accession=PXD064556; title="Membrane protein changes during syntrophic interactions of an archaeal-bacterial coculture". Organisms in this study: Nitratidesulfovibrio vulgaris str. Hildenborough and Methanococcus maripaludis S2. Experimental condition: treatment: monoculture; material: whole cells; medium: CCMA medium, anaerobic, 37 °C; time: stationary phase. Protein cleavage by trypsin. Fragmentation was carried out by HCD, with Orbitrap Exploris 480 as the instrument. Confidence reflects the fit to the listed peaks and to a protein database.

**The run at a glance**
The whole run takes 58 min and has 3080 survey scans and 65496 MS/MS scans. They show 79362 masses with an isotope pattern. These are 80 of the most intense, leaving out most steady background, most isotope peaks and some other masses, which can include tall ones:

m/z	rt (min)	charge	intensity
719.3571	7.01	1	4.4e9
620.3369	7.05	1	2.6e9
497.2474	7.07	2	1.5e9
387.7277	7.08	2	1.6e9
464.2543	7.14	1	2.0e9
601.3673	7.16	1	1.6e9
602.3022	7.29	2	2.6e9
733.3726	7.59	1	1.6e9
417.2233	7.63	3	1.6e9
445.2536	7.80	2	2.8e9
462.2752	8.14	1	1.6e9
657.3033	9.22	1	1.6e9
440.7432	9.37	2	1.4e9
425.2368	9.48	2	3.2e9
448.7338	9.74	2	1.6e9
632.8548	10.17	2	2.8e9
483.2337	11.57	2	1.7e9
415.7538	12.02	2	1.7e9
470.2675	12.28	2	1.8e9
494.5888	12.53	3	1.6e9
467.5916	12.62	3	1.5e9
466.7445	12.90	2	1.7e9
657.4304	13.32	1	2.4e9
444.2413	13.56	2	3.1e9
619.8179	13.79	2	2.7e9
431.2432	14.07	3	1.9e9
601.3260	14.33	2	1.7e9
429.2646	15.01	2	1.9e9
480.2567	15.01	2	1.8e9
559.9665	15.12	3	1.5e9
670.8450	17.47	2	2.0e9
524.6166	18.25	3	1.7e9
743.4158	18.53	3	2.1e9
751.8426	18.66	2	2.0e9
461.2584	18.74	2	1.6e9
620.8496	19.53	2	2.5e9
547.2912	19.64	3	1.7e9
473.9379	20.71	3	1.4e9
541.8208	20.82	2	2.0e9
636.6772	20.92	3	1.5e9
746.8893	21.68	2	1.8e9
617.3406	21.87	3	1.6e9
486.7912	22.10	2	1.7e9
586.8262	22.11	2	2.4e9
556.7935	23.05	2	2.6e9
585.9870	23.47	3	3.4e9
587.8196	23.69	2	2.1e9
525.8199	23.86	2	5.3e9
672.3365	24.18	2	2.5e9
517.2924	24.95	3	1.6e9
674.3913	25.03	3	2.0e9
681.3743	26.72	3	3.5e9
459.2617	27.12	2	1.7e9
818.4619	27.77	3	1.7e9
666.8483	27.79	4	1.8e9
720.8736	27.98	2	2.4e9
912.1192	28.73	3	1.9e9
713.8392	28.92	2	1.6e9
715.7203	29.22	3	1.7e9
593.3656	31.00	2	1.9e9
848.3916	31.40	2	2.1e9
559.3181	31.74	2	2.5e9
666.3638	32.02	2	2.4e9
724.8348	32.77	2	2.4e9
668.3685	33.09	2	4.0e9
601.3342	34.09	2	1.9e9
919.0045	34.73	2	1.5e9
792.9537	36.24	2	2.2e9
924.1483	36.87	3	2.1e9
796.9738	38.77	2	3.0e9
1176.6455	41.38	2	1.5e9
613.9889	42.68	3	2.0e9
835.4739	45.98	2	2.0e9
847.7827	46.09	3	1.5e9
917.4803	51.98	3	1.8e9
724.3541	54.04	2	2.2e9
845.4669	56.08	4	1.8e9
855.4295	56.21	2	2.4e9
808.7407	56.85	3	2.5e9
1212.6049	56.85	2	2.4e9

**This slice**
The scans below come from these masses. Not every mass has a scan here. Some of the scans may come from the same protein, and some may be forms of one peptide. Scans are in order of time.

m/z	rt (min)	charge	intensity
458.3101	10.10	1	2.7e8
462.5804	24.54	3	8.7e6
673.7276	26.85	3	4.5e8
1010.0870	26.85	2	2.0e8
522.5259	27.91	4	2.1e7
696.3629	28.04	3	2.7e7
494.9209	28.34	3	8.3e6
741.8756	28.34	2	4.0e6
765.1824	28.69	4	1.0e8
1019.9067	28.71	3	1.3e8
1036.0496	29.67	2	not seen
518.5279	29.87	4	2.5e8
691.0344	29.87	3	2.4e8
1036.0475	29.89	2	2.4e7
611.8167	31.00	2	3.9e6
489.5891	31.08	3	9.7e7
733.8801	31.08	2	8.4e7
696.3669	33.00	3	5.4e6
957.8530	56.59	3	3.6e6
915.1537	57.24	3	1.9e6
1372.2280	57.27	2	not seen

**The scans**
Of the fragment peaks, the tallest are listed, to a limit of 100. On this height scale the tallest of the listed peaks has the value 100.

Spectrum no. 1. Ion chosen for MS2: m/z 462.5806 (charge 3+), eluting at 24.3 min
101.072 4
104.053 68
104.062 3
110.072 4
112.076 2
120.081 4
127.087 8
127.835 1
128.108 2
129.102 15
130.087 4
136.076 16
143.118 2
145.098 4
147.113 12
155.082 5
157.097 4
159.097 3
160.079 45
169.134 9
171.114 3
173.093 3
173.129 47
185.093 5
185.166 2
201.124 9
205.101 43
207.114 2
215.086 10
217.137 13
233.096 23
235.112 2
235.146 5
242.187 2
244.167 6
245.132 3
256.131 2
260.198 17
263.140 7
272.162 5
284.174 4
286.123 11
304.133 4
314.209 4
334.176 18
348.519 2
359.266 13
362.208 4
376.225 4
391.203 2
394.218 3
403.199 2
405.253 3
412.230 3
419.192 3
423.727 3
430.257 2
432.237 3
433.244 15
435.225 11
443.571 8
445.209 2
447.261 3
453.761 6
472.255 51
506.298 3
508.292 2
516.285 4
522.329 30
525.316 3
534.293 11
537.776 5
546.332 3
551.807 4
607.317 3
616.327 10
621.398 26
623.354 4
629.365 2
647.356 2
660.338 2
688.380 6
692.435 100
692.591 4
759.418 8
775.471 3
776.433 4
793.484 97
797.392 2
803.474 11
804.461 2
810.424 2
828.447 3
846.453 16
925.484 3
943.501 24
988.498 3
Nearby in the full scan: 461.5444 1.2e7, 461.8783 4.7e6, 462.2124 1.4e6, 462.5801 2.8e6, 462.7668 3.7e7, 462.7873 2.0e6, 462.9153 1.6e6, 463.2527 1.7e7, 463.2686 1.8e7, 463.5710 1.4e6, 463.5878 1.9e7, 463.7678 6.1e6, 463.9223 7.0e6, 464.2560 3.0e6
Top hit: GPEGFFKELHPK (confidence 90%)
From: H(2)/formate:CoB-CoM heterodisulfide,ferredoxin reductase subunit A (hdrA, Q6LWL2)
Explained peaks: 110.07 -> immonium H; 120.08 -> immonium F; 127.09 -> a2; 129.10 -> y1-H2O; 130.09 -> y1-NH3; 147.11 -> y1; 155.08 -> b2; 244.17 -> y2; 256.13 -> a3; 376.23 -> y6++; 443.57 -> y11+++; 551.81 -> y9++; 607.32 -> y10-H2O++; 616.33 -> y10++; 623.35 -> y5
Probable second peptide in the scan: MTAVYVLK (2+), giving 233.10 -> b2; 260.20 -> y2; 304.13 -> b3; 359.27 -> y3; 403.20 -> b4; 522.33 -> y4; 621.40 -> y5; 692.44 -> y6; 793.48 -> y7

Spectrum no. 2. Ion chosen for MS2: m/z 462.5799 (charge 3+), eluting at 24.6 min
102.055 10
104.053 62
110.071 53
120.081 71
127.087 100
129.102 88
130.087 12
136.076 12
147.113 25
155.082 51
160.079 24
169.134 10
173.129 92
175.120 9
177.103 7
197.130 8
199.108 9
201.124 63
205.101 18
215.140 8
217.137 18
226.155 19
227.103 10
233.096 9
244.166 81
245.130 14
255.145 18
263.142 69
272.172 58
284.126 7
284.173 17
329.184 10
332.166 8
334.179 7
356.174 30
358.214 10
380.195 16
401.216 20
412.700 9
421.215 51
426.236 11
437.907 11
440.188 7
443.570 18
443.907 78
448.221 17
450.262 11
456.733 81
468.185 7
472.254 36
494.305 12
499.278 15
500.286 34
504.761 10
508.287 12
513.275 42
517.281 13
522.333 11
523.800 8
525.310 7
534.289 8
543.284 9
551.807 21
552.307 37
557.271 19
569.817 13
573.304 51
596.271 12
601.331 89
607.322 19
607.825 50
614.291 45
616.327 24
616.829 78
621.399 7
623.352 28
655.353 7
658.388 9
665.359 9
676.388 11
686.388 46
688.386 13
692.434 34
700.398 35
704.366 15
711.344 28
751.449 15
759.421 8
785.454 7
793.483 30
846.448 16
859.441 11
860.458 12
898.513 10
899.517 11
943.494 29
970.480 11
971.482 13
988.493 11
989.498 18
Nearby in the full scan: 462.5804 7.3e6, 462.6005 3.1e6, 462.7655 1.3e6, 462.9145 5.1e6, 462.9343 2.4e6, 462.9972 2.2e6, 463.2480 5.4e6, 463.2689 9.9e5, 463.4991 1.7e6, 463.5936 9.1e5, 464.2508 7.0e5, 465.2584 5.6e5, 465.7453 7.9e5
Same precursor as scan 1 and at about the same time. The peaks in common include that scan's b2, y1, y2, y5, y9++, y10++ and y11+++.
Top hit: GPEGFFKELHPK (confidence 99%)
From: H(2)/formate:CoB-CoM heterodisulfide,ferredoxin reductase subunit A (hdrA, Q6LWL2)
Explained peaks: 102.06 -> immonium E; 110.07 -> immonium H; 120.08 -> immonium F; 127.09 -> a2; 129.10 -> y1-H2O; 130.09 -> y1-NH3; 147.11 -> y1; 155.08 -> b2; 226.16 -> y2-H2O; 244.17 -> y2; 284.13 -> b3; 380.20 -> int(ELH); 443.57 -> y11+++; 494.31 -> y4; 508.29 -> int(KELH); 551.81 -> y9++; 607.32 -> y10-H2O++; 616.33 -> y10++; 623.35 -> y5; 751.45 -> y6; 898.51 -> y7; 899.52 -> y7 isotope
Probable second peptide in the scan: KAEPFIVTVEPR (3+), giving 175.12 -> y1; 272.17 -> y2; 329.18 -> b3; 401.22 -> y3; 426.24 -> b4; 500.29 -> y4; 573.30 -> b5; 601.33 -> y5; 686.39 -> b6; 700.40 -> y6; 785.45 -> b7

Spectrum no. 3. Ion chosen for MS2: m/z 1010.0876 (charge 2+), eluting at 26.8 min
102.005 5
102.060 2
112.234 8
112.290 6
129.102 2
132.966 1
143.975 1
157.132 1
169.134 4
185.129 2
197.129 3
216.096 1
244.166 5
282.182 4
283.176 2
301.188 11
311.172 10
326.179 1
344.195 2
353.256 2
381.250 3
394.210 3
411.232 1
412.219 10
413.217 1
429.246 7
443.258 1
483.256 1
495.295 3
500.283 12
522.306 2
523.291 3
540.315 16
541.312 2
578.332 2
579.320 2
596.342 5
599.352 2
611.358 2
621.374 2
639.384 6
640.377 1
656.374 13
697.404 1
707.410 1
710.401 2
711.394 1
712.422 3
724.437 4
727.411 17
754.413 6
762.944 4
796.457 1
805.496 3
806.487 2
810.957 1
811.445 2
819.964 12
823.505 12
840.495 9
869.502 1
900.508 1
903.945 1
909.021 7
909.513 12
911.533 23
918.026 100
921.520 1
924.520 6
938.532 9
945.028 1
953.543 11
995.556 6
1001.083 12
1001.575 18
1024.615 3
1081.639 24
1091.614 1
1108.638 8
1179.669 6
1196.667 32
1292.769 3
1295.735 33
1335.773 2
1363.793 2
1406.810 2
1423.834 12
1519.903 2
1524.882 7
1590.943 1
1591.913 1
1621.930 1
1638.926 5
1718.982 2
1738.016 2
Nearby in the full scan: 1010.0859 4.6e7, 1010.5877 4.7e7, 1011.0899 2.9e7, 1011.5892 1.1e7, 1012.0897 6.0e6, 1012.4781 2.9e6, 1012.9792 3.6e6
Top hit: LAPVNTKVDGIAIAGVAQGPK (confidence 99%)
From: H(2)/formate:CoB-CoM heterodisulfide,ferredoxin reductase subunit A (hdrA, Q6LWL2)
Explained peaks: 129.10 -> y1-H2O; 157.13 -> a2; 169.13 -> int(PV-CO); 185.13 -> b2; 197.13 -> int(PV); 216.10 -> int(NT); 244.17 -> y2; 282.18 -> b3; 283.18 -> y3-H2O; 301.19 -> y3; 311.17 -> int(PVN); 344.20 -> int(NTK); 353.26 -> a4; 381.25 -> b4; 412.22 -> y4-NH3; 429.25 -> y4; 483.26 -> y5-NH3; 495.30 -> b5; 500.28 -> y5; 540.32 -> int(PVNTK); 578.33 -> b6-H2O; 579.32 -> b6-NH3; 596.34 -> b6; 599.35 -> y6; 639.38 -> int(PVNTKV); 656.37 -> y7; 707.41 -> b7-NH3; 712.42 -> y15++; 724.44 -> b7; 727.41 -> y8; 762.94 -> y16++; 805.50 -> b8-H2O; 806.49 -> b8-NH3; 810.96 -> y17-H2O++; 811.45 -> y17-NH3++; 819.96 -> y17++; 823.51 -> b8; 840.50 -> y9; 869.50 -> y18++; 909.02 -> y19-H2O++; 909.51 -> y19-NH3++; 911.53 -> y10; 918.03 -> y19++; 938.53 -> b9; 945.03 -> y20-NH3++; 953.54 -> y20++; 995.56 -> b10; 1001.08 -> parent-H2O++; 1001.58 -> parent-NH3++; 1024.62 -> y11; 1081.64 -> y12; 1091.61 -> b11-NH3; 1108.64 -> b11; 1179.67 -> b12; 1196.67 -> y13; 1292.77 -> b13; 1295.74 -> y14; 1363.79 -> b14; 1406.81 -> y15-NH3; 1423.83 -> y15; 1524.88 -> y16; 1638.93 -> y17; 1718.98 -> b18

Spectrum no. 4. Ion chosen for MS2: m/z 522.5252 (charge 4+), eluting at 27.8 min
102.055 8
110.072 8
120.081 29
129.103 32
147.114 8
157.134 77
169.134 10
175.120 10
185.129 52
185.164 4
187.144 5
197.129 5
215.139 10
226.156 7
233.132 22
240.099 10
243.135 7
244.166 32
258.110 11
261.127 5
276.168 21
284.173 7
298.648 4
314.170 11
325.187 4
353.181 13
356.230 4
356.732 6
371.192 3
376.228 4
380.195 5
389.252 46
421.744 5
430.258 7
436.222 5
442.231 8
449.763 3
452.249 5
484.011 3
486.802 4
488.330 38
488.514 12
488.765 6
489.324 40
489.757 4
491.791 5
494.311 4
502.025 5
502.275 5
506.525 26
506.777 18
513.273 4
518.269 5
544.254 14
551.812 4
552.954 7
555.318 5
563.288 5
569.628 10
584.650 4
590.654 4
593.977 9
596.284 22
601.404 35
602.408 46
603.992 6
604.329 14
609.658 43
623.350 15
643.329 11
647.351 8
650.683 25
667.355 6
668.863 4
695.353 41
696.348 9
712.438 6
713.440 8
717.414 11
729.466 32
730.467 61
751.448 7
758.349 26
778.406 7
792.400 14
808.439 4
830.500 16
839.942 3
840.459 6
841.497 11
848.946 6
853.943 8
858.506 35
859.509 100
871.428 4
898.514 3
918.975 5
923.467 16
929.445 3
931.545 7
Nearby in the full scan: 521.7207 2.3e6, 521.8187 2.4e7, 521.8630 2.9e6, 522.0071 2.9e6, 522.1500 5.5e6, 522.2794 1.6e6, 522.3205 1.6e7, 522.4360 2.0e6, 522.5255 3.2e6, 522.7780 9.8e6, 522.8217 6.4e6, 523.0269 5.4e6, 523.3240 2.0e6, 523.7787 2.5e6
Relative to scan 1, the neutral mass is about 701.35 Da heavier. The peaks in common include scan 1's y1, y2, y5, y6++ and y9++.
Top hit: M(ox)LGIDRGPEGFFKELHPK (confidence 99%)
From: H(2)/formate:CoB-CoM heterodisulfide,ferredoxin reductase subunit A (hdrA, Q6LWL2)
Explained peaks: 102.06 -> immonium E; 110.07 -> immonium H; 120.08 -> immonium F; 129.10 -> y1-H2O; 147.11 -> y1; 197.13 -> b2-CH4SO; 226.16 -> y2-H2O; 233.13 -> a2; 244.17 -> y2; 261.13 -> b2; 371.19 -> b7-H2O++; 376.23 -> y6++; 380.20 -> b7++; 449.76 -> y7++; 494.31 -> y4; 506.53 -> parent-CH4SO++++; 506.78 -> parent-CH4SO++++ isotope; 518.27 -> parent-NH3++++; 551.81 -> y9++; 552.95 -> y14+++; 569.63 -> b15+++; 590.65 -> y15+++; 609.66 -> y16+++; 623.35 -> y5; 647.35 -> y17+++; 751.45 -> y6; 853.94 -> b15++; 898.51 -> y7
Probable second peptide in the scan: ALEQLVLTR (2+), giving 175.12 -> y1; 185.13 -> b2; 276.17 -> y2; 314.17 -> b3; 389.25 -> y3; 442.23 -> b4; 555.32 -> b5; 601.40 -> y5; 729.47 -> y6; 858.51 -> y7

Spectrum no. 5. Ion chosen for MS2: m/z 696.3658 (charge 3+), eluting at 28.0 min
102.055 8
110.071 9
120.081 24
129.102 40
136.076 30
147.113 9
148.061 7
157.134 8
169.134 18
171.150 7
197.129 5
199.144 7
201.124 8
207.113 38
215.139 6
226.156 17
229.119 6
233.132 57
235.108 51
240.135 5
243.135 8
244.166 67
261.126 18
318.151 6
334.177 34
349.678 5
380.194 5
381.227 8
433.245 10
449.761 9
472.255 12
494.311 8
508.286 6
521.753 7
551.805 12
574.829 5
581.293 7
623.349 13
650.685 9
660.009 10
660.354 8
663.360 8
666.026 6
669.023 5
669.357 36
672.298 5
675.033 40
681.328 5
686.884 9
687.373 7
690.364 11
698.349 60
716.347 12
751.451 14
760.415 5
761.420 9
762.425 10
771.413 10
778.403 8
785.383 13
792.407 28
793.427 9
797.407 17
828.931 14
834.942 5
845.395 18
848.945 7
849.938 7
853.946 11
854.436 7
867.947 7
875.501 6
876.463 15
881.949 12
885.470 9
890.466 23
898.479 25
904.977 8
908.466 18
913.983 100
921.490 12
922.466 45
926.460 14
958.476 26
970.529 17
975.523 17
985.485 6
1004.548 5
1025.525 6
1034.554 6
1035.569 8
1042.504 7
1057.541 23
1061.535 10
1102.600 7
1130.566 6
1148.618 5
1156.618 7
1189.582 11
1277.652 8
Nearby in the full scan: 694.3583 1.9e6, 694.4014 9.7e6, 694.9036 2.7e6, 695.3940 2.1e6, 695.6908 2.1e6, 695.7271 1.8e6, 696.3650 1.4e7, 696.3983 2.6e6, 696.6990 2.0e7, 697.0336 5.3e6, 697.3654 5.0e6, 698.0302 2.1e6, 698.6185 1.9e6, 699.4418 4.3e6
The same neutral mass as scan 4, in a different charge state and at about the same time. The peaks in common include that scan's b15++, y1, y2, y4, y5, y6, y7++ and y9++.
Top hit: M(ox)LGIDRGPEGFFKELHPK (confidence 99%)
From: H(2)/formate:CoB-CoM heterodisulfide,ferredoxin reductase subunit A (hdrA, Q6LWL2)
Explained peaks: 102.06 -> immonium E; 110.07 -> immonium H; 120.08 -> immonium F; 129.10 -> y1-H2O; 147.11 -> y1; 197.13 -> b2-CH4SO; 226.16 -> y2-H2O; 233.13 -> a2; 244.17 -> y2; 261.13 -> b2; 318.15 -> b3; 380.19 -> b7++; 381.23 -> y3; 449.76 -> y7++; 494.31 -> y4; 508.29 -> int(KELH); 521.75 -> b10++; 551.81 -> y9++; 623.35 -> y5; 675.03 -> parent-CH4SO+++; 690.36 -> parent-H2O+++; 751.45 -> y6; 762.43 -> y13-H2O++; 771.41 -> y13++; 828.93 -> y14++; 853.95 -> b15++; 876.46 -> y15-H2O++; 885.47 -> y15++; 904.98 -> y16-H2O++; 913.98 -> y16++; 922.47 -> b16++; 970.53 -> y17++; 985.49 -> b9; 1042.50 -> b10; 1102.60 -> y9; 1189.58 -> b11

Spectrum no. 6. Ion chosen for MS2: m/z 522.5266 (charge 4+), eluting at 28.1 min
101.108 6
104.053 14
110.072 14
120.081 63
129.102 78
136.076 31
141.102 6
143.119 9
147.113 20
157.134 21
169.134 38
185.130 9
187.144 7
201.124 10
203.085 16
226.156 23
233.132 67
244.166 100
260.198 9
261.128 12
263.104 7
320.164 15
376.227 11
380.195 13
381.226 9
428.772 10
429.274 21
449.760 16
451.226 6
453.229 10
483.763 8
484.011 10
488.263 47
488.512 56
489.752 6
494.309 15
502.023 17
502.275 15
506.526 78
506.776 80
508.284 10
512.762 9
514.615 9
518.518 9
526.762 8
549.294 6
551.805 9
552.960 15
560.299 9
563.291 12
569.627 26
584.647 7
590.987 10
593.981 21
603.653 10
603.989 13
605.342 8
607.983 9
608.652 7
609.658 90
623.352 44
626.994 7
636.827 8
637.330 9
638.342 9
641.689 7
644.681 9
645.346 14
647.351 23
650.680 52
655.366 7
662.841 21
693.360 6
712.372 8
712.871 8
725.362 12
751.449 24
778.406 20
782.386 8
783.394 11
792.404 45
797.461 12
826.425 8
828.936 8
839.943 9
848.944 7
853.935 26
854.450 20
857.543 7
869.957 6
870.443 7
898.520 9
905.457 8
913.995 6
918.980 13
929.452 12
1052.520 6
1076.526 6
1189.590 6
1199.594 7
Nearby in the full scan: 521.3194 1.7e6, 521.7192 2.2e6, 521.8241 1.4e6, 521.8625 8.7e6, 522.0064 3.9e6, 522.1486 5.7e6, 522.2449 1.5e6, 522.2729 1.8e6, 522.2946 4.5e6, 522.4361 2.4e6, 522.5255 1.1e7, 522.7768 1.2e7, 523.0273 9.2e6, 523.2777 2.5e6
The same neutral mass as scan 5, at another charge and at about the same time. Shared peaks include that scan's y3, y4, y5, y6, y7++, y9++, y14++ and y16++.
Top hit: M(ox)LGIDRGPEGFFKELHPK (confidence 99%)
From: H(2)/formate:CoB-CoM heterodisulfide,ferredoxin reductase subunit A (hdrA, Q6LWL2)
Explained peaks: 101.11 -> immonium K; 104.05 -> immonium M; 110.07 -> immonium H; 120.08 -> immonium F; 129.10 -> y1-H2O; 147.11 -> y1; 226.16 -> y2-H2O; 233.13 -> a2; 244.17 -> y2; 261.13 -> b2; 376.23 -> y6++; 380.20 -> b7++; 381.23 -> y3; 449.76 -> y7++; 494.31 -> y4; 506.53 -> parent-CH4SO++++; 506.78 -> parent-CH4SO++++ isotope; 514.62 -> y13+++; 551.81 -> y9++; 552.96 -> y14+++; 569.63 -> b15+++; 605.34 -> y5-H2O; 609.66 -> y16+++; 623.35 -> y5; 647.35 -> y17+++; 693.36 -> y12++; 751.45 -> y6; 828.94 -> y14++; 853.94 -> b15++; 898.52 -> y7; 905.46 -> y16-NH3++; 914.00 -> y16++

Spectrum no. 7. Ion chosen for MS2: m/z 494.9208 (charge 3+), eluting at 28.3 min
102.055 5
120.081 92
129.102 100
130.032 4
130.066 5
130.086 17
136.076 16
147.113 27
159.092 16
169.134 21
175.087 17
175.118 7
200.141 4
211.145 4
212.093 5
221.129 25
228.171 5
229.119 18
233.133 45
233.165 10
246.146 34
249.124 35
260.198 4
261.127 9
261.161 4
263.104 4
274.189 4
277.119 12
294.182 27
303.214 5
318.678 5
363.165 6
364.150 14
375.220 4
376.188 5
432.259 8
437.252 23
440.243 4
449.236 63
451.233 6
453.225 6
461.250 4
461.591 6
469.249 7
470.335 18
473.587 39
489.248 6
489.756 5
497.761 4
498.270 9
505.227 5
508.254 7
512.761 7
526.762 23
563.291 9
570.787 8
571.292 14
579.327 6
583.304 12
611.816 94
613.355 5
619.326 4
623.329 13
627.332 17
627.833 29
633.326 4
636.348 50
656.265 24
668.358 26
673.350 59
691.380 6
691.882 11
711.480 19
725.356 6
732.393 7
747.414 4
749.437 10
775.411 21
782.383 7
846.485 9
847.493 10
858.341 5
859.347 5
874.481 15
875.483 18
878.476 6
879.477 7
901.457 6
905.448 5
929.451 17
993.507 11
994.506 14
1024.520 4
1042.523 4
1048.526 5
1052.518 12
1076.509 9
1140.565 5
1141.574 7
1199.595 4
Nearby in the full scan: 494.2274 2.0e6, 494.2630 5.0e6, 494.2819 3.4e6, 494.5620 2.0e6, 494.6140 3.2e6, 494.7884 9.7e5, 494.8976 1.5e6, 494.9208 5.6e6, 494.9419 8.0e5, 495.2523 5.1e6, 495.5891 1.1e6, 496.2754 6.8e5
Relative to scan 4, this peptide measures about 604.33 Da lighter. The peaks in common include scan 4's b2 and y1. Moved by the same mass: that scan's y7 to 294.18 (y2 here).
Top hit: M(ox)LGIDRGPEGFFK (confidence 99%)
From: H(2)/formate:CoB-CoM heterodisulfide,ferredoxin reductase subunit A (hdrA, Q6LWL2)
Explained peaks: 102.06 -> immonium E; 120.08 -> immonium F; 129.10 -> y1-H2O; 130.09 -> y1-NH3; 147.11 -> y1; 221.13 -> y3++; 233.13 -> a2; 261.13 -> b2; 294.18 -> y2; 469.25 -> y8++; 473.59 -> parent-CH4SO+++; 489.25 -> parent-NH3+++; 498.27 -> y4; 526.76 -> y9++; 583.30 -> y10++; 611.82 -> y11++; 668.36 -> y12++; 1052.52 -> y9
Probable second peptide in the scan: VKLFDELGFERK (3+), giving 228.17 -> b2; 303.21 -> y2; 432.26 -> y3; 579.33 -> y4; 636.35 -> y5; 732.39 -> b6; 878.48 -> y7; 993.51 -> y8; 1140.57 -> y9

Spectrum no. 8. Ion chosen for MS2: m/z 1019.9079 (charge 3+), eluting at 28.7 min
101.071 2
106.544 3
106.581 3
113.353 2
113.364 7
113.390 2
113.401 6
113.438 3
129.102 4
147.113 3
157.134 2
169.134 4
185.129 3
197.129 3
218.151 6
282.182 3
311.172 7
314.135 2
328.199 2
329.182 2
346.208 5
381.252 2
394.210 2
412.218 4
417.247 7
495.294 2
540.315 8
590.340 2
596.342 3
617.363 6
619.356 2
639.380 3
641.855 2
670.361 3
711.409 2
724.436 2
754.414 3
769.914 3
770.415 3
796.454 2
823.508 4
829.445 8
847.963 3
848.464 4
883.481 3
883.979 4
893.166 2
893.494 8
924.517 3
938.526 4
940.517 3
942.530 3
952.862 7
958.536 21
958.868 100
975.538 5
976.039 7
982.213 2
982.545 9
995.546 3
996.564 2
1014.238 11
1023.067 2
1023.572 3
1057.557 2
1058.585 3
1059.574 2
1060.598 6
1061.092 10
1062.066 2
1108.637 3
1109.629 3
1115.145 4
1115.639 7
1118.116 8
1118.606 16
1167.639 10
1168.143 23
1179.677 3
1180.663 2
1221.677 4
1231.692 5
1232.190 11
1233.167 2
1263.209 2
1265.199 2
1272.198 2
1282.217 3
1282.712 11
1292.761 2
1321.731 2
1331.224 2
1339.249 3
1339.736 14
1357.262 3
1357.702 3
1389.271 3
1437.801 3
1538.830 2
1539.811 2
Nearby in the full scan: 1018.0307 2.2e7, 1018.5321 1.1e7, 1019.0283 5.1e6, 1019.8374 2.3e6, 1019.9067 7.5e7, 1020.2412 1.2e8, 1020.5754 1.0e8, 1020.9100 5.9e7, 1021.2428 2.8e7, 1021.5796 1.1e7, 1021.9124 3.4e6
Against scan 3, this peptide measures about 1038.54 Da heavier. Shared peaks include scan 3's b6, b7, b8, b9, b10, b11, b12 and b13. Moved by the same mass, divided by the ion's charge: scan 3's y2 to 1282.71 (y12 here), y3 to 1339.74 (y13 here), y5 to 1538.83 (y15 here), y15++ to 1231.69 (y25++ here), y16++ to 1282.22 (y26++ here).
Top hit: LAPVNTKVDGIAIAGVAQGPKDIPDTVAQAK (confidence 99%)
From: H(2)/formate:CoB-CoM heterodisulfide,ferredoxin reductase subunit A (hdrA, Q6LWL2)
Explained peaks: 101.07 -> immonium Q; 129.10 -> y1-H2O; 147.11 -> y1; 157.13 -> a2; 185.13 -> b2; 218.15 -> y2; 282.18 -> b3; 311.17 -> int(PVN); 314.14 -> int(PDT); 328.20 -> y3-H2O; 329.18 -> y3-NH3; 346.21 -> y3; 381.25 -> b4; 412.22 -> int(PVNT); 417.25 -> y4; 495.29 -> b5; 540.32 -> int(PVNTK); 590.34 -> b12++; 596.34 -> b6; 617.36 -> y6; 639.38 -> int(PVNTKV); 641.86 -> y12++; 670.36 -> y13++; 724.44 -> b7; 769.91 -> y15++; 770.42 -> y15++ isotope; 823.51 -> b8; 829.45 -> y8; 847.96 -> y17++; 848.46 -> y17++ isotope; 883.48 -> y18++; 883.98 -> y18++ isotope; 924.52 -> y9-H2O; 938.53 -> b9; 942.53 -> y9; 958.54 -> y29+++; 975.54 -> y20++; 976.04 -> y20++ isotope; 982.21 -> y30+++; 995.55 -> b10; 1014.24 -> parent-NH3+++; 1023.07 -> y21-H2O++; 1023.57 -> y21-NH3++; 1057.56 -> y10; 1058.59 -> b22++; 1060.60 -> y22++; 1061.09 -> y22++ isotope; 1108.64 -> b11; 1115.15 -> b23++; 1115.64 -> b23++ isotope; 1118.12 -> y23++; 1167.64 -> y24++; 1168.14 -> y24++ isotope; 1179.68 -> b12; 1231.69 -> y25++; 1232.19 -> y25++ isotope; 1282.22 -> y26++; 1282.71 -> y12; 1292.76 -> b13; 1321.73 -> y13-H2O; 1339.25 -> y27++; 1339.74 -> y13; 1538.83 -> y15

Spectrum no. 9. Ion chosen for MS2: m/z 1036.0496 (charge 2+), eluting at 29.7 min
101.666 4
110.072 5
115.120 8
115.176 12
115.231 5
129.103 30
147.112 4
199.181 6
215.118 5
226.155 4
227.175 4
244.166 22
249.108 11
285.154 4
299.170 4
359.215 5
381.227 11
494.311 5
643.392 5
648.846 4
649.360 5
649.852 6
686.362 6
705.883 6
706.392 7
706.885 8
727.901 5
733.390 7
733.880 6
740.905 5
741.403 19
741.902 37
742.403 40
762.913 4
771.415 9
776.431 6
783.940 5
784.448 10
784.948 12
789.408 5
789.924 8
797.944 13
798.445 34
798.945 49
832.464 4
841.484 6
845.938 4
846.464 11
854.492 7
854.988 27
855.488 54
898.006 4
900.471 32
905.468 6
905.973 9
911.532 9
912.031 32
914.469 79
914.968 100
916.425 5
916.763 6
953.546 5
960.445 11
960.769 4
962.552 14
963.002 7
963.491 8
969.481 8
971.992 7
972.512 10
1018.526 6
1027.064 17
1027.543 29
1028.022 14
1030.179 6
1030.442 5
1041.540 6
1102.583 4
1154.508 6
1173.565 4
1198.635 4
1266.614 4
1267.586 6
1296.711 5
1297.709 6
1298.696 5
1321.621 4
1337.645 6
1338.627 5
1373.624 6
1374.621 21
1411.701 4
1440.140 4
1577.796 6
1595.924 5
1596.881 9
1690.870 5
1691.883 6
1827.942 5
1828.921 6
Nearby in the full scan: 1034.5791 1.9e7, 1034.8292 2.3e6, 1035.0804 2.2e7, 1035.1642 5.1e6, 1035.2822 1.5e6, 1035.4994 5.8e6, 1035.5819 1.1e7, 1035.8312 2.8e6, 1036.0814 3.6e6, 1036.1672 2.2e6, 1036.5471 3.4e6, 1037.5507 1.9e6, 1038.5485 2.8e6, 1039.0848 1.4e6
Compared with scan 4, this peptide measures about 15.99 Da lighter. Recurring here: that scan's y1, y2 and y4. Shifted by that mass, divided by the ion's charge: scan 4's b15++ to 845.94.
Top hit: MLGIDRGPEGFFKELHPK (confidence 90%)
From: H(2)/formate:CoB-CoM heterodisulfide,ferredoxin reductase subunit A (hdrA, Q6LWL2)
Explained peaks: 110.07 -> immonium H; 129.10 -> y1-H2O; 147.11 -> y1; 226.16 -> y2-H2O; 244.17 -> y2; 381.23 -> y3; 494.31 -> y4; 686.36 -> b6; 762.91 -> y13-NH3++; 771.42 -> y13++; 789.41 -> b14++; 845.94 -> b15++; 905.47 -> b16-H2O++; 905.97 -> b16-H2O++ isotope; 914.47 -> b16++; 914.97 -> b16++ isotope; 963.00 -> b17++; 969.48 -> b9; 1027.54 -> parent-NH3++; 1102.58 -> y9; 1173.57 -> b11; 1577.80 -> b14; 1690.87 -> b15; 1691.88 -> b15 isotope; 1827.94 -> b16

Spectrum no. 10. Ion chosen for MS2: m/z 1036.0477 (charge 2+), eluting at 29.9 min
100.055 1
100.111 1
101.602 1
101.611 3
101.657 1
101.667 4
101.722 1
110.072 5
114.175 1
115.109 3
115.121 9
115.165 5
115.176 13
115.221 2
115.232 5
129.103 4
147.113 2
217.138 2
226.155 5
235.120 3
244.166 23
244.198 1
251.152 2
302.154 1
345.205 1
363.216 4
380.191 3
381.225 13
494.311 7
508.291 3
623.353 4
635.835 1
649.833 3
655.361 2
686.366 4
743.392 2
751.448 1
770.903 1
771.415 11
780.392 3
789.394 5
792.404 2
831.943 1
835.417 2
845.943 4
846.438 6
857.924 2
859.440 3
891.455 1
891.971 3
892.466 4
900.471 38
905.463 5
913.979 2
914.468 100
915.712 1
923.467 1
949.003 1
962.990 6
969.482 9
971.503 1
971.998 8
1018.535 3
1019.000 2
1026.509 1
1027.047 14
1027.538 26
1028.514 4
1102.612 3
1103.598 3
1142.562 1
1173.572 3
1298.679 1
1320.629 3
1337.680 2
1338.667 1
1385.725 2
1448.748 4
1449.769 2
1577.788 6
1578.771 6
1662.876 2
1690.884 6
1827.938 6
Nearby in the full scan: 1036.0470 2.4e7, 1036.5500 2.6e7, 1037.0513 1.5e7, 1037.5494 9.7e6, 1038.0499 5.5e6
Same precursor as scan 9 and at about the same time. Shared peaks include scan 9's b16, b16++, b17++, y1, y2, y3, y4 and y13++.
Top hit: MLGIDRGPEGFFKELHPK (confidence 99%)
From: H(2)/formate:CoB-CoM heterodisulfide,ferredoxin reductase subunit A (hdrA, Q6LWL2)
Explained peaks: 110.07 -> immonium H; 129.10 -> y1-H2O; 147.11 -> y1; 217.14 -> a2; 226.16 -> y2-H2O; 235.12 -> int(HP); 244.17 -> y2; 251.15 -> int(LH); 302.15 -> b3; 363.22 -> y3-H2O; 380.19 -> int(ELH); 381.23 -> y3; 494.31 -> y4; 508.29 -> int(KELH); 623.35 -> y5; 686.37 -> b6; 743.39 -> b7; 751.45 -> y6; 771.42 -> y13++; 780.39 -> b14-H2O++; 789.39 -> b14++; 845.94 -> b15++; 846.44 -> b15++ isotope; 905.46 -> b16-H2O++; 913.98 -> y16++; 914.47 -> b16++; 962.99 -> b17++; 969.48 -> b9; 1026.51 -> b10; 1027.05 -> parent-H2O++; 1027.54 -> parent-NH3++; 1102.61 -> y9; 1173.57 -> b11; 1320.63 -> b12; 1385.73 -> y12; 1448.75 -> b13; 1577.79 -> b14; 1662.88 -> a15; 1690.88 -> b15; 1827.94 -> b16

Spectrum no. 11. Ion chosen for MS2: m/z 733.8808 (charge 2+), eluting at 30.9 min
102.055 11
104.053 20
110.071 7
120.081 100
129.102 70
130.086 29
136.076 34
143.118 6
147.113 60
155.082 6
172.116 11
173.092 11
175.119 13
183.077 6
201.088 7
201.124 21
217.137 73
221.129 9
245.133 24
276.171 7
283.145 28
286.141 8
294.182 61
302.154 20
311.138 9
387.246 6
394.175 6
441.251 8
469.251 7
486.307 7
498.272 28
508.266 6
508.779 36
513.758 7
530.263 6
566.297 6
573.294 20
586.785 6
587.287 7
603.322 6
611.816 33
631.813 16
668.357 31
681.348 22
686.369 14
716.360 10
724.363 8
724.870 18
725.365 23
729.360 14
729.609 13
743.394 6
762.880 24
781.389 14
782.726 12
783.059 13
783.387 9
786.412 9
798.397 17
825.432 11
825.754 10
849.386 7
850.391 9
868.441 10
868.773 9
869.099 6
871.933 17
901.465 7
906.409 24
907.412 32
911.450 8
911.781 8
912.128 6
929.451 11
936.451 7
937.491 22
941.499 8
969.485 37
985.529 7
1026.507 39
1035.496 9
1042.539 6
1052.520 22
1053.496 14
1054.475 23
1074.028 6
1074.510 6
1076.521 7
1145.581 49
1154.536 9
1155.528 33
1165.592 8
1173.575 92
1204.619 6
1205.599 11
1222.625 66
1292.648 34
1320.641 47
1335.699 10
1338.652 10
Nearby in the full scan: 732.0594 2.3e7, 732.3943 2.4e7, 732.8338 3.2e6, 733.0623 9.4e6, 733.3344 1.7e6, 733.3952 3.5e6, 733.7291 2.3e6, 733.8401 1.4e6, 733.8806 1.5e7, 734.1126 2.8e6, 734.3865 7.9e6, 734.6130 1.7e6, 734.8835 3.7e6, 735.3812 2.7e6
Relative to scan 7, this peptide measures about 15.99 Da lighter. The peaks in common include that scan's y1, y2, y4, y8++, y9, y11++ and y12++. Shifted by that mass: that scan's b2 to 245.13.
Top hit: MLGIDRGPEGFFK (confidence 99%)
From: H(2)/formate:CoB-CoM heterodisulfide,ferredoxin reductase subunit A (hdrA, Q6LWL2)
Explained peaks: 102.06 -> immonium E; 104.05 -> immonium M; 120.08 -> immonium F; 129.10 -> y1-H2O; 130.09 -> y1-NH3; 147.11 -> y1; 155.08 -> int(GP); 217.14 -> a2; 245.13 -> b2; 276.17 -> y2-H2O; 286.14 -> int(GID); 294.18 -> y2; 302.15 -> b3; 441.25 -> y3; 469.25 -> y8++; 498.27 -> y4; 513.76 -> b10++; 530.26 -> b5; 587.29 -> b11++; 611.82 -> y11++; 668.36 -> y12++; 686.37 -> b6; 724.36 -> y6; 724.87 -> parent-H2O++; 725.37 -> parent-NH3++; 743.39 -> b7; 781.39 -> y7; 937.49 -> y8; 969.49 -> b9; 1026.51 -> b10; 1035.50 -> y9-NH3; 1052.52 -> y9; 1145.58 -> a11; 1165.59 -> y10; 1173.58 -> b11; 1204.62 -> y11-H2O; 1205.60 -> y11-NH3; 1222.63 -> y11; 1292.65 -> a12; 1320.64 -> b12; 1335.70 -> y12

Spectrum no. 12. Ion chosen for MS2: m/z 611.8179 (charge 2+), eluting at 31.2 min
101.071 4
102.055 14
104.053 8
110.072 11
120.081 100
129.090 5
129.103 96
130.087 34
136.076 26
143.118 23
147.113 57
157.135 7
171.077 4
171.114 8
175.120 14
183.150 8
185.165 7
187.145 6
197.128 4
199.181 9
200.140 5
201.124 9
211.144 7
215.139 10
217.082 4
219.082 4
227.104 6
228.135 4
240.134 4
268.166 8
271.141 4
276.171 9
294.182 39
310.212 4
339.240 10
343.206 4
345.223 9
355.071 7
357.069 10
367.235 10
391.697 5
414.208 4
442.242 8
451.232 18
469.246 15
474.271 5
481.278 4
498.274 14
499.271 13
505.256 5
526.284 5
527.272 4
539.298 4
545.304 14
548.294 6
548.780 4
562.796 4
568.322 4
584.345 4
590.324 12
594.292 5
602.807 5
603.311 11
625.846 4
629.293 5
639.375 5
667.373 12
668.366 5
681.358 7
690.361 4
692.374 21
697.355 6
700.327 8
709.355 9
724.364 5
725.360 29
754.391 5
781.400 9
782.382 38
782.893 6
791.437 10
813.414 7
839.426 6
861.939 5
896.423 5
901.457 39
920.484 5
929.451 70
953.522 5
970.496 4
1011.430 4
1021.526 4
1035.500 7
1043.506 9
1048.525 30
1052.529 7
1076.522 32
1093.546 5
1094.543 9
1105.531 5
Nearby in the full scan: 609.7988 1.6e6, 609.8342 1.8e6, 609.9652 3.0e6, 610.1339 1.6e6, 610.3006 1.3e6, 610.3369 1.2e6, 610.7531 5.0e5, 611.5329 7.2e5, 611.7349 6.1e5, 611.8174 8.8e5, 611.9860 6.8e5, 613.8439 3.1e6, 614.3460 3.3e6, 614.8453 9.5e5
Relative to scan 11, this peptide measures about 244.13 Da lighter. The peaks in common include scan 11's y1, y2, y4, y6, y7, y8++ and y9. Moved by the same mass, divided by the ion's charge: scan 11's b6 to 442.24 (b4 here), b7 to 499.27 (b5 here), b9 to 725.36 (b7 here), b10 to 782.38 (b8 here), b10++ to 391.70 (b8++ here).
Top hit: GIDRGPEGFFK (confidence 99%)
From: H(2)/formate:CoB-CoM heterodisulfide,ferredoxin reductase subunit A (hdrA, Q6LWL2)
Explained peaks: 102.06 -> immonium E; 120.08 -> immonium F; 129.10 -> y1-H2O; 130.09 -> y1-NH3; 143.12 -> a2; 147.11 -> y1; 171.11 -> b2; 227.10 -> int(PE); 276.17 -> y2-H2O; 294.18 -> y2; 391.70 -> b8++; 442.24 -> b4; 469.25 -> y8++; 498.27 -> y4; 499.27 -> b5; 602.81 -> parent-H2O++; 603.31 -> parent-NH3++; 724.36 -> y6; 725.36 -> b7; 754.39 -> a8; 781.40 -> y7; 782.38 -> b8; 901.46 -> a9; 929.45 -> b9; 1035.50 -> y9-NH3; 1048.53 -> a10; 1052.53 -> y9; 1076.52 -> b10

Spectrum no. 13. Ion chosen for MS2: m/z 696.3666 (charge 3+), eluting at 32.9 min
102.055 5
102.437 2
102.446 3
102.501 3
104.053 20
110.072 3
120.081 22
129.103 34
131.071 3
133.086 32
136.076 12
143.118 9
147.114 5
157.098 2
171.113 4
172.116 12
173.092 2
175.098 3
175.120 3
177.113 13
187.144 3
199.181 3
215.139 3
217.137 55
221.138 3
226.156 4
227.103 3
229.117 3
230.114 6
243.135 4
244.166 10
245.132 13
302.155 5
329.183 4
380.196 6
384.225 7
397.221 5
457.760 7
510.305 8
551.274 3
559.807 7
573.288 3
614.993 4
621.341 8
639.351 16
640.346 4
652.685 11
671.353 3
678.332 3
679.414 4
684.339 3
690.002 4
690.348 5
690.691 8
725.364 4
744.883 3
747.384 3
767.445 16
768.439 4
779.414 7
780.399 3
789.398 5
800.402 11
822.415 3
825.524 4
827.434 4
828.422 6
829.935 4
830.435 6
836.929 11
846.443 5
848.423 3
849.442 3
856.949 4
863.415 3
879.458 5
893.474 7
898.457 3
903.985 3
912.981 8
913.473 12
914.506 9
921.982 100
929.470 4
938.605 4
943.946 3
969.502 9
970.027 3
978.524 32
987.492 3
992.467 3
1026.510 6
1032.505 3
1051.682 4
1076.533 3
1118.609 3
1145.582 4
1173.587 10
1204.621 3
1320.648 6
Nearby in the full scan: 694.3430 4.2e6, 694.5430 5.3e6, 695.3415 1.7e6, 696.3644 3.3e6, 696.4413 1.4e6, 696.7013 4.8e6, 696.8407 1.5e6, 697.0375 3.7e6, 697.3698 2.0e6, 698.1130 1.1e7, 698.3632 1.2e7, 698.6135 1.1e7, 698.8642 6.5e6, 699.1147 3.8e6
Compared with scan 9, this peptide measures about 15.99 Da heavier. Recurring here: scan 9's b11, b14++, y1 and y2. Shifted by that mass, divided by the ion's charge: scan 9's y3 to 397.22, y4 to 510.31, y13++ to 779.41.
Top hit: MLGIDRGPEGFFKELH(ox)PK (confidence 75%)
From: H(2)/formate:CoB-CoM heterodisulfide,ferredoxin reductase subunit A (hdrA, Q6LWL2), if the peptide is right
Explained peaks: 102.06 -> immonium E; 104.05 -> immonium M; 110.07 -> immonium H; 120.08 -> immonium F; 129.10 -> y1-H2O; 143.12 -> int(LG-CO); 147.11 -> y1; 171.11 -> int(LG); 215.14 -> int(EL-CO); 217.14 -> a2; 226.16 -> y2-H2O; 227.10 -> int(PE); 229.12 -> int(ID); 243.14 -> int(EL); 244.17 -> y2; 245.13 -> b2; 302.16 -> b3; 380.20 -> y3-NH3; 384.23 -> y6++; 397.22 -> y3; 457.76 -> y7++; 510.31 -> y4; 559.81 -> y9++; 614.99 -> y16+++; 621.34 -> y5-H2O; 639.35 -> y5; 652.69 -> y17+++; 690.69 -> parent-NH3+++; 767.45 -> y6; 779.41 -> y13++; 780.40 -> b14-H2O++; 789.40 -> b14++; 828.42 -> y14-NH3++; 836.93 -> y14++; 893.47 -> y15++; 912.98 -> y16-H2O++; 914.51 -> y7; 921.98 -> y16++; 978.52 -> y17++; 1026.51 -> b10; 1118.61 -> y9; 1145.58 -> a11; 1173.59 -> b11; 1320.65 -> b12

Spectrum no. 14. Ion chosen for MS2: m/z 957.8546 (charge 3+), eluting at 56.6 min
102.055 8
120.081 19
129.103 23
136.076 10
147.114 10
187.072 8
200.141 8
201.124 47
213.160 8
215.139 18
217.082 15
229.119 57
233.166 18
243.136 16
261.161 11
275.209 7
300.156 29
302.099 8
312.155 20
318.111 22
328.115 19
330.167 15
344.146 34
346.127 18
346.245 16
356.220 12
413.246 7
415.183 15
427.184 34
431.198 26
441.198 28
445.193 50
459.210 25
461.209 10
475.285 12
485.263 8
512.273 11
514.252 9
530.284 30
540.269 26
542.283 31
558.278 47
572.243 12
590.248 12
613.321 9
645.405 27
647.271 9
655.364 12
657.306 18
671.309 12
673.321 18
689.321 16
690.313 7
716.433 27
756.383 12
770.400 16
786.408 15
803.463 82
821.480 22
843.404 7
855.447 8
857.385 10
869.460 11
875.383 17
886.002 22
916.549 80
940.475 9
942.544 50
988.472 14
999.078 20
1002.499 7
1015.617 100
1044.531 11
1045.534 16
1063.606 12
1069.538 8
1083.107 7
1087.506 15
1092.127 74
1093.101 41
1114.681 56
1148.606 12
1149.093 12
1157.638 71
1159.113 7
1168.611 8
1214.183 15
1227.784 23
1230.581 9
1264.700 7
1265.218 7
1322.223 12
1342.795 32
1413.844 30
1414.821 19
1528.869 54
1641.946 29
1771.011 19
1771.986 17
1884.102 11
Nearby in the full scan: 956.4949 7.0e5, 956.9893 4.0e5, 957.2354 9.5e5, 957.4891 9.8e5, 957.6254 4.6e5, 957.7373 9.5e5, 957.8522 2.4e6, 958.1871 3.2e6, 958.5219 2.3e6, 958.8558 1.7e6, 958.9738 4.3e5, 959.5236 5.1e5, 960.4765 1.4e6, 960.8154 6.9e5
Top hit: VEDTLMGEILEIDADLVVLSAGLEAKK (confidence 99%)
From: H(2)/formate:CoB-CoM heterodisulfide,ferredoxin reductase subunit A (hdrA, Q6LWL2)
Explained peaks: 102.06 -> immonium E; 129.10 -> y1-H2O; 147.11 -> y1; 187.07 -> int(GE); 200.14 -> int(AK); 201.12 -> a2; 213.16 -> int(LV); 215.14 -> int(TL); 217.08 -> int(DT); 229.12 -> b2; 243.14 -> int(EI); 275.21 -> y2; 300.16 -> int(GEI); 302.10 -> int(DAD); 312.16 -> int(DTL-H2O); 318.11 -> int(MGE); 328.12 -> int(EDT-H2O); 330.17 -> int(DTL); 344.15 -> b3; 346.13 -> int(EDT); 346.25 -> y3; 356.22 -> int(EIL); 415.18 -> int(IDAD); 427.18 -> b4-H2O; 431.20 -> int(LMGE); 445.19 -> b4; 459.21 -> int(EDTL); 461.21 -> int(DTLM); 475.29 -> y4; 485.26 -> int(EILE); 530.28 -> a5; 540.27 -> b5-H2O; 558.28 -> b5; 645.41 -> y6; 671.31 -> b6-H2O; 689.32 -> b6; 716.43 -> y7; 803.46 -> y8; 821.48 -> y16++; 857.39 -> b8-H2O; 875.38 -> b8; 886.00 -> y17++; 916.55 -> y9; 942.54 -> y18++; 988.47 -> b9; 999.08 -> y19++; 1015.62 -> y10; 1063.61 -> y20++; 1083.11 -> y21-H2O++; 1092.13 -> y21++; 1114.68 -> y11; 1157.64 -> y22++; 1214.18 -> y23++; 1227.78 -> y12; 1230.58 -> b11; 1264.70 -> y24++; 1322.22 -> y25++; 1342.80 -> y13; 1413.84 -> y14; 1528.87 -> y15; 1641.95 -> y16; 1771.01 -> y17; 1884.10 -> y18

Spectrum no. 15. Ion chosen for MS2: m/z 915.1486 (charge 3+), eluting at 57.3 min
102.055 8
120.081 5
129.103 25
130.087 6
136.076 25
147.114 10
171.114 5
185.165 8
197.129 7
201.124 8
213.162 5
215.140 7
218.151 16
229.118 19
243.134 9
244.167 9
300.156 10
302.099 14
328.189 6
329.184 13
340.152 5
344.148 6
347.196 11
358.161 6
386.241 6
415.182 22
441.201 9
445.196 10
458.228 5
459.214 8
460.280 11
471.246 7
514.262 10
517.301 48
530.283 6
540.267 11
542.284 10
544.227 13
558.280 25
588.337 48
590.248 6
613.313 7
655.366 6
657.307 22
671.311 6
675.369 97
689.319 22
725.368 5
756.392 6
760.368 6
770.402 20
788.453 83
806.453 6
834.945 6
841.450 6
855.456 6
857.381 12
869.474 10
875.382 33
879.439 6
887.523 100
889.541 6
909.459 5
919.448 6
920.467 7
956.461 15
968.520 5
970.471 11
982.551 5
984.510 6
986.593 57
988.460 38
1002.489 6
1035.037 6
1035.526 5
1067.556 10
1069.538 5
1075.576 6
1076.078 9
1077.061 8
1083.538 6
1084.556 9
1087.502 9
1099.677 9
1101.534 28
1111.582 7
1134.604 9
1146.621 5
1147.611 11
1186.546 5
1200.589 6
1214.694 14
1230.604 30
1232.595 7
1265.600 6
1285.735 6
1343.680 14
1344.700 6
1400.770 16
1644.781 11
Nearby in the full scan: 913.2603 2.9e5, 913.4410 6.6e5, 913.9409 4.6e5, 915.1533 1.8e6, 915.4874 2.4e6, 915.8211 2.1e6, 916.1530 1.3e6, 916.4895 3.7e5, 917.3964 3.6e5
Relative to scan 14, the neutral mass is about 128.12 Da lighter. The peaks in common include that scan's b3, b4, b5, b6, b8, b9, b11 and y1. Moved by the same mass: that scan's y6 to 517.30 (y5 here), y12 to 1099.68 (y11 here), y13 to 1214.69 (y12 here), y14 to 1285.74 (y13 here), y15 to 1400.77 (y14 here).
Top hit: VEDTLMGEILEIDADLVVLSAGLEAK (confidence 99%)
From: H(2)/formate:CoB-CoM heterodisulfide,ferredoxin reductase subunit A (hdrA, Q6LWL2)
Explained peaks: 102.06 -> immonium E; 129.10 -> y1-H2O; 130.09 -> y1-NH3; 147.11 -> y1; 171.11 -> int(GL); 185.17 -> int(LV-CO); 197.13 -> int(TL-H2O); 201.12 -> a2; 213.16 -> int(LV); 215.14 -> int(TL); 218.15 -> y2; 229.12 -> b2; 243.13 -> int(EI); 300.16 -> int(GEI); 302.10 -> int(DAD); 328.19 -> int(DLV); 329.18 -> y3-H2O; 340.15 -> int(EID-H2O); 344.15 -> b3; 347.20 -> y3; 358.16 -> int(EID); 415.18 -> int(IDAD); 445.20 -> b4; 459.21 -> int(EDTL); 460.28 -> y4; 471.25 -> int(LEID); 517.30 -> y5; 530.28 -> a5; 540.27 -> b5-H2O; 558.28 -> b5; 588.34 -> y6; 671.31 -> b6-H2O; 675.37 -> y7; 689.32 -> b6; 788.45 -> y8; 857.38 -> b8-H2O; 875.38 -> b8; 887.52 -> y9; 970.47 -> b9-H2O; 986.59 -> y10; 988.46 -> b9; 1083.54 -> b10-H2O; 1099.68 -> y11; 1214.69 -> y12; 1230.60 -> b11; 1285.74 -> y13; 1343.68 -> b12; 1400.77 -> y14; 1644.78 -> b15

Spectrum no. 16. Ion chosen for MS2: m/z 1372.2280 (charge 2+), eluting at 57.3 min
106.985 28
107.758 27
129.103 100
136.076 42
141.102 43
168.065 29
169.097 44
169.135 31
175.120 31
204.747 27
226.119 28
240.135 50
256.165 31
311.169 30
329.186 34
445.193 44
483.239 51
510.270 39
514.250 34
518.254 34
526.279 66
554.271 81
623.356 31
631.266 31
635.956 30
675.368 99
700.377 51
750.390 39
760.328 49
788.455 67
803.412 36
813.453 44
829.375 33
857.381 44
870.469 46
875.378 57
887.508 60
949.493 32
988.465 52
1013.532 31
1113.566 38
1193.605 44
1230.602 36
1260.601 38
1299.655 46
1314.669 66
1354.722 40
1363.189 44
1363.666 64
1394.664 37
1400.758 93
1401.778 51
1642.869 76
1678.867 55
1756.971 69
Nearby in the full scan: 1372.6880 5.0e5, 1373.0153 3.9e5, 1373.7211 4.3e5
The same neutral mass as scan 15, in a different charge state and at about the same time. The peaks in common include that scan's b4, b8, b9, b11, y7, y8, y9 and y14.
Top hit: VEDTLMGEILEIDADLVVLSAGLEAK (confidence 90%)
From: H(2)/formate:CoB-CoM heterodisulfide,ferredoxin reductase subunit A (hdrA, Q6LWL2)
Explained peaks: 129.10 -> y1-H2O; 329.19 -> y3-H2O; 445.19 -> b4; 675.37 -> y7; 788.46 -> y8; 857.38 -> b8-H2O; 875.38 -> b8; 887.51 -> y9; 988.47 -> b9; 1230.60 -> b11; 1363.19 -> parent-H2O++; 1400.76 -> y14; 1642.87 -> y16

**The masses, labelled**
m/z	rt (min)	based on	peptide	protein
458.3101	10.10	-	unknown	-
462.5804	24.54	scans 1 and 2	GPEGFFKELHPK	hdrA
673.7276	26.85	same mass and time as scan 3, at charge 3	LAPVNTKVDGIAIAGVAQGPK	hdrA
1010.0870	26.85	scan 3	LAPVNTKVDGIAIAGVAQGPK	hdrA
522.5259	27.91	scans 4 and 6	M(ox)LGIDRGPEGFFKELHPK	hdrA
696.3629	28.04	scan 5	M(ox)LGIDRGPEGFFKELHPK	hdrA
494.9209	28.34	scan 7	M(ox)LGIDRGPEGFFK	hdrA
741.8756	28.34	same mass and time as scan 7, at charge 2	M(ox)LGIDRGPEGFFK	hdrA
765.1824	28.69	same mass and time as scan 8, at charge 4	LAPVNTKVDGIAIAGVAQGPKDIPDTVAQAK	hdrA
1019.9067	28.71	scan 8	LAPVNTKVDGIAIAGVAQGPKDIPDTVAQAK	hdrA
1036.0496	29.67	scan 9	MLGIDRGPEGFFKELHPK	hdrA
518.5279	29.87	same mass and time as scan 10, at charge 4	MLGIDRGPEGFFKELHPK	hdrA
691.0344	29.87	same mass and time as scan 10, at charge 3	MLGIDRGPEGFFKELHPK	hdrA
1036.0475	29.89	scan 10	MLGIDRGPEGFFKELHPK	hdrA
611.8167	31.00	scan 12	GIDRGPEGFFK	hdrA
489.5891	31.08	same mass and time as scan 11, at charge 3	MLGIDRGPEGFFK	hdrA
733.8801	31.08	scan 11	MLGIDRGPEGFFK	hdrA
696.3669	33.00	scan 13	MLGIDRGPEGFFKELH(ox)PK (uncertain)	hdrA, if the peptide is right
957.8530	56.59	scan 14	VEDTLMGEILEIDADLVVLSAGLEAKK	hdrA
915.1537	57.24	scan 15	VEDTLMGEILEIDADLVVLSAGLEAK	hdrA
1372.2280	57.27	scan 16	VEDTLMGEILEIDADLVVLSAGLEAK	hdrA

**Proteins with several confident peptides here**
- Scans 1, 2, 3, 4, 5, 6, 7, 8, 9, 10, 11, 12, 14, 15 and 16: 8 peptides of H(2)/formate:CoB-CoM heterodisulfide,ferredoxin reductase subunit A (hdrA, Q6LWL2). These scans cover residues 473-499 and 507-555 of its 658 residues. Scan 13 may belong here too.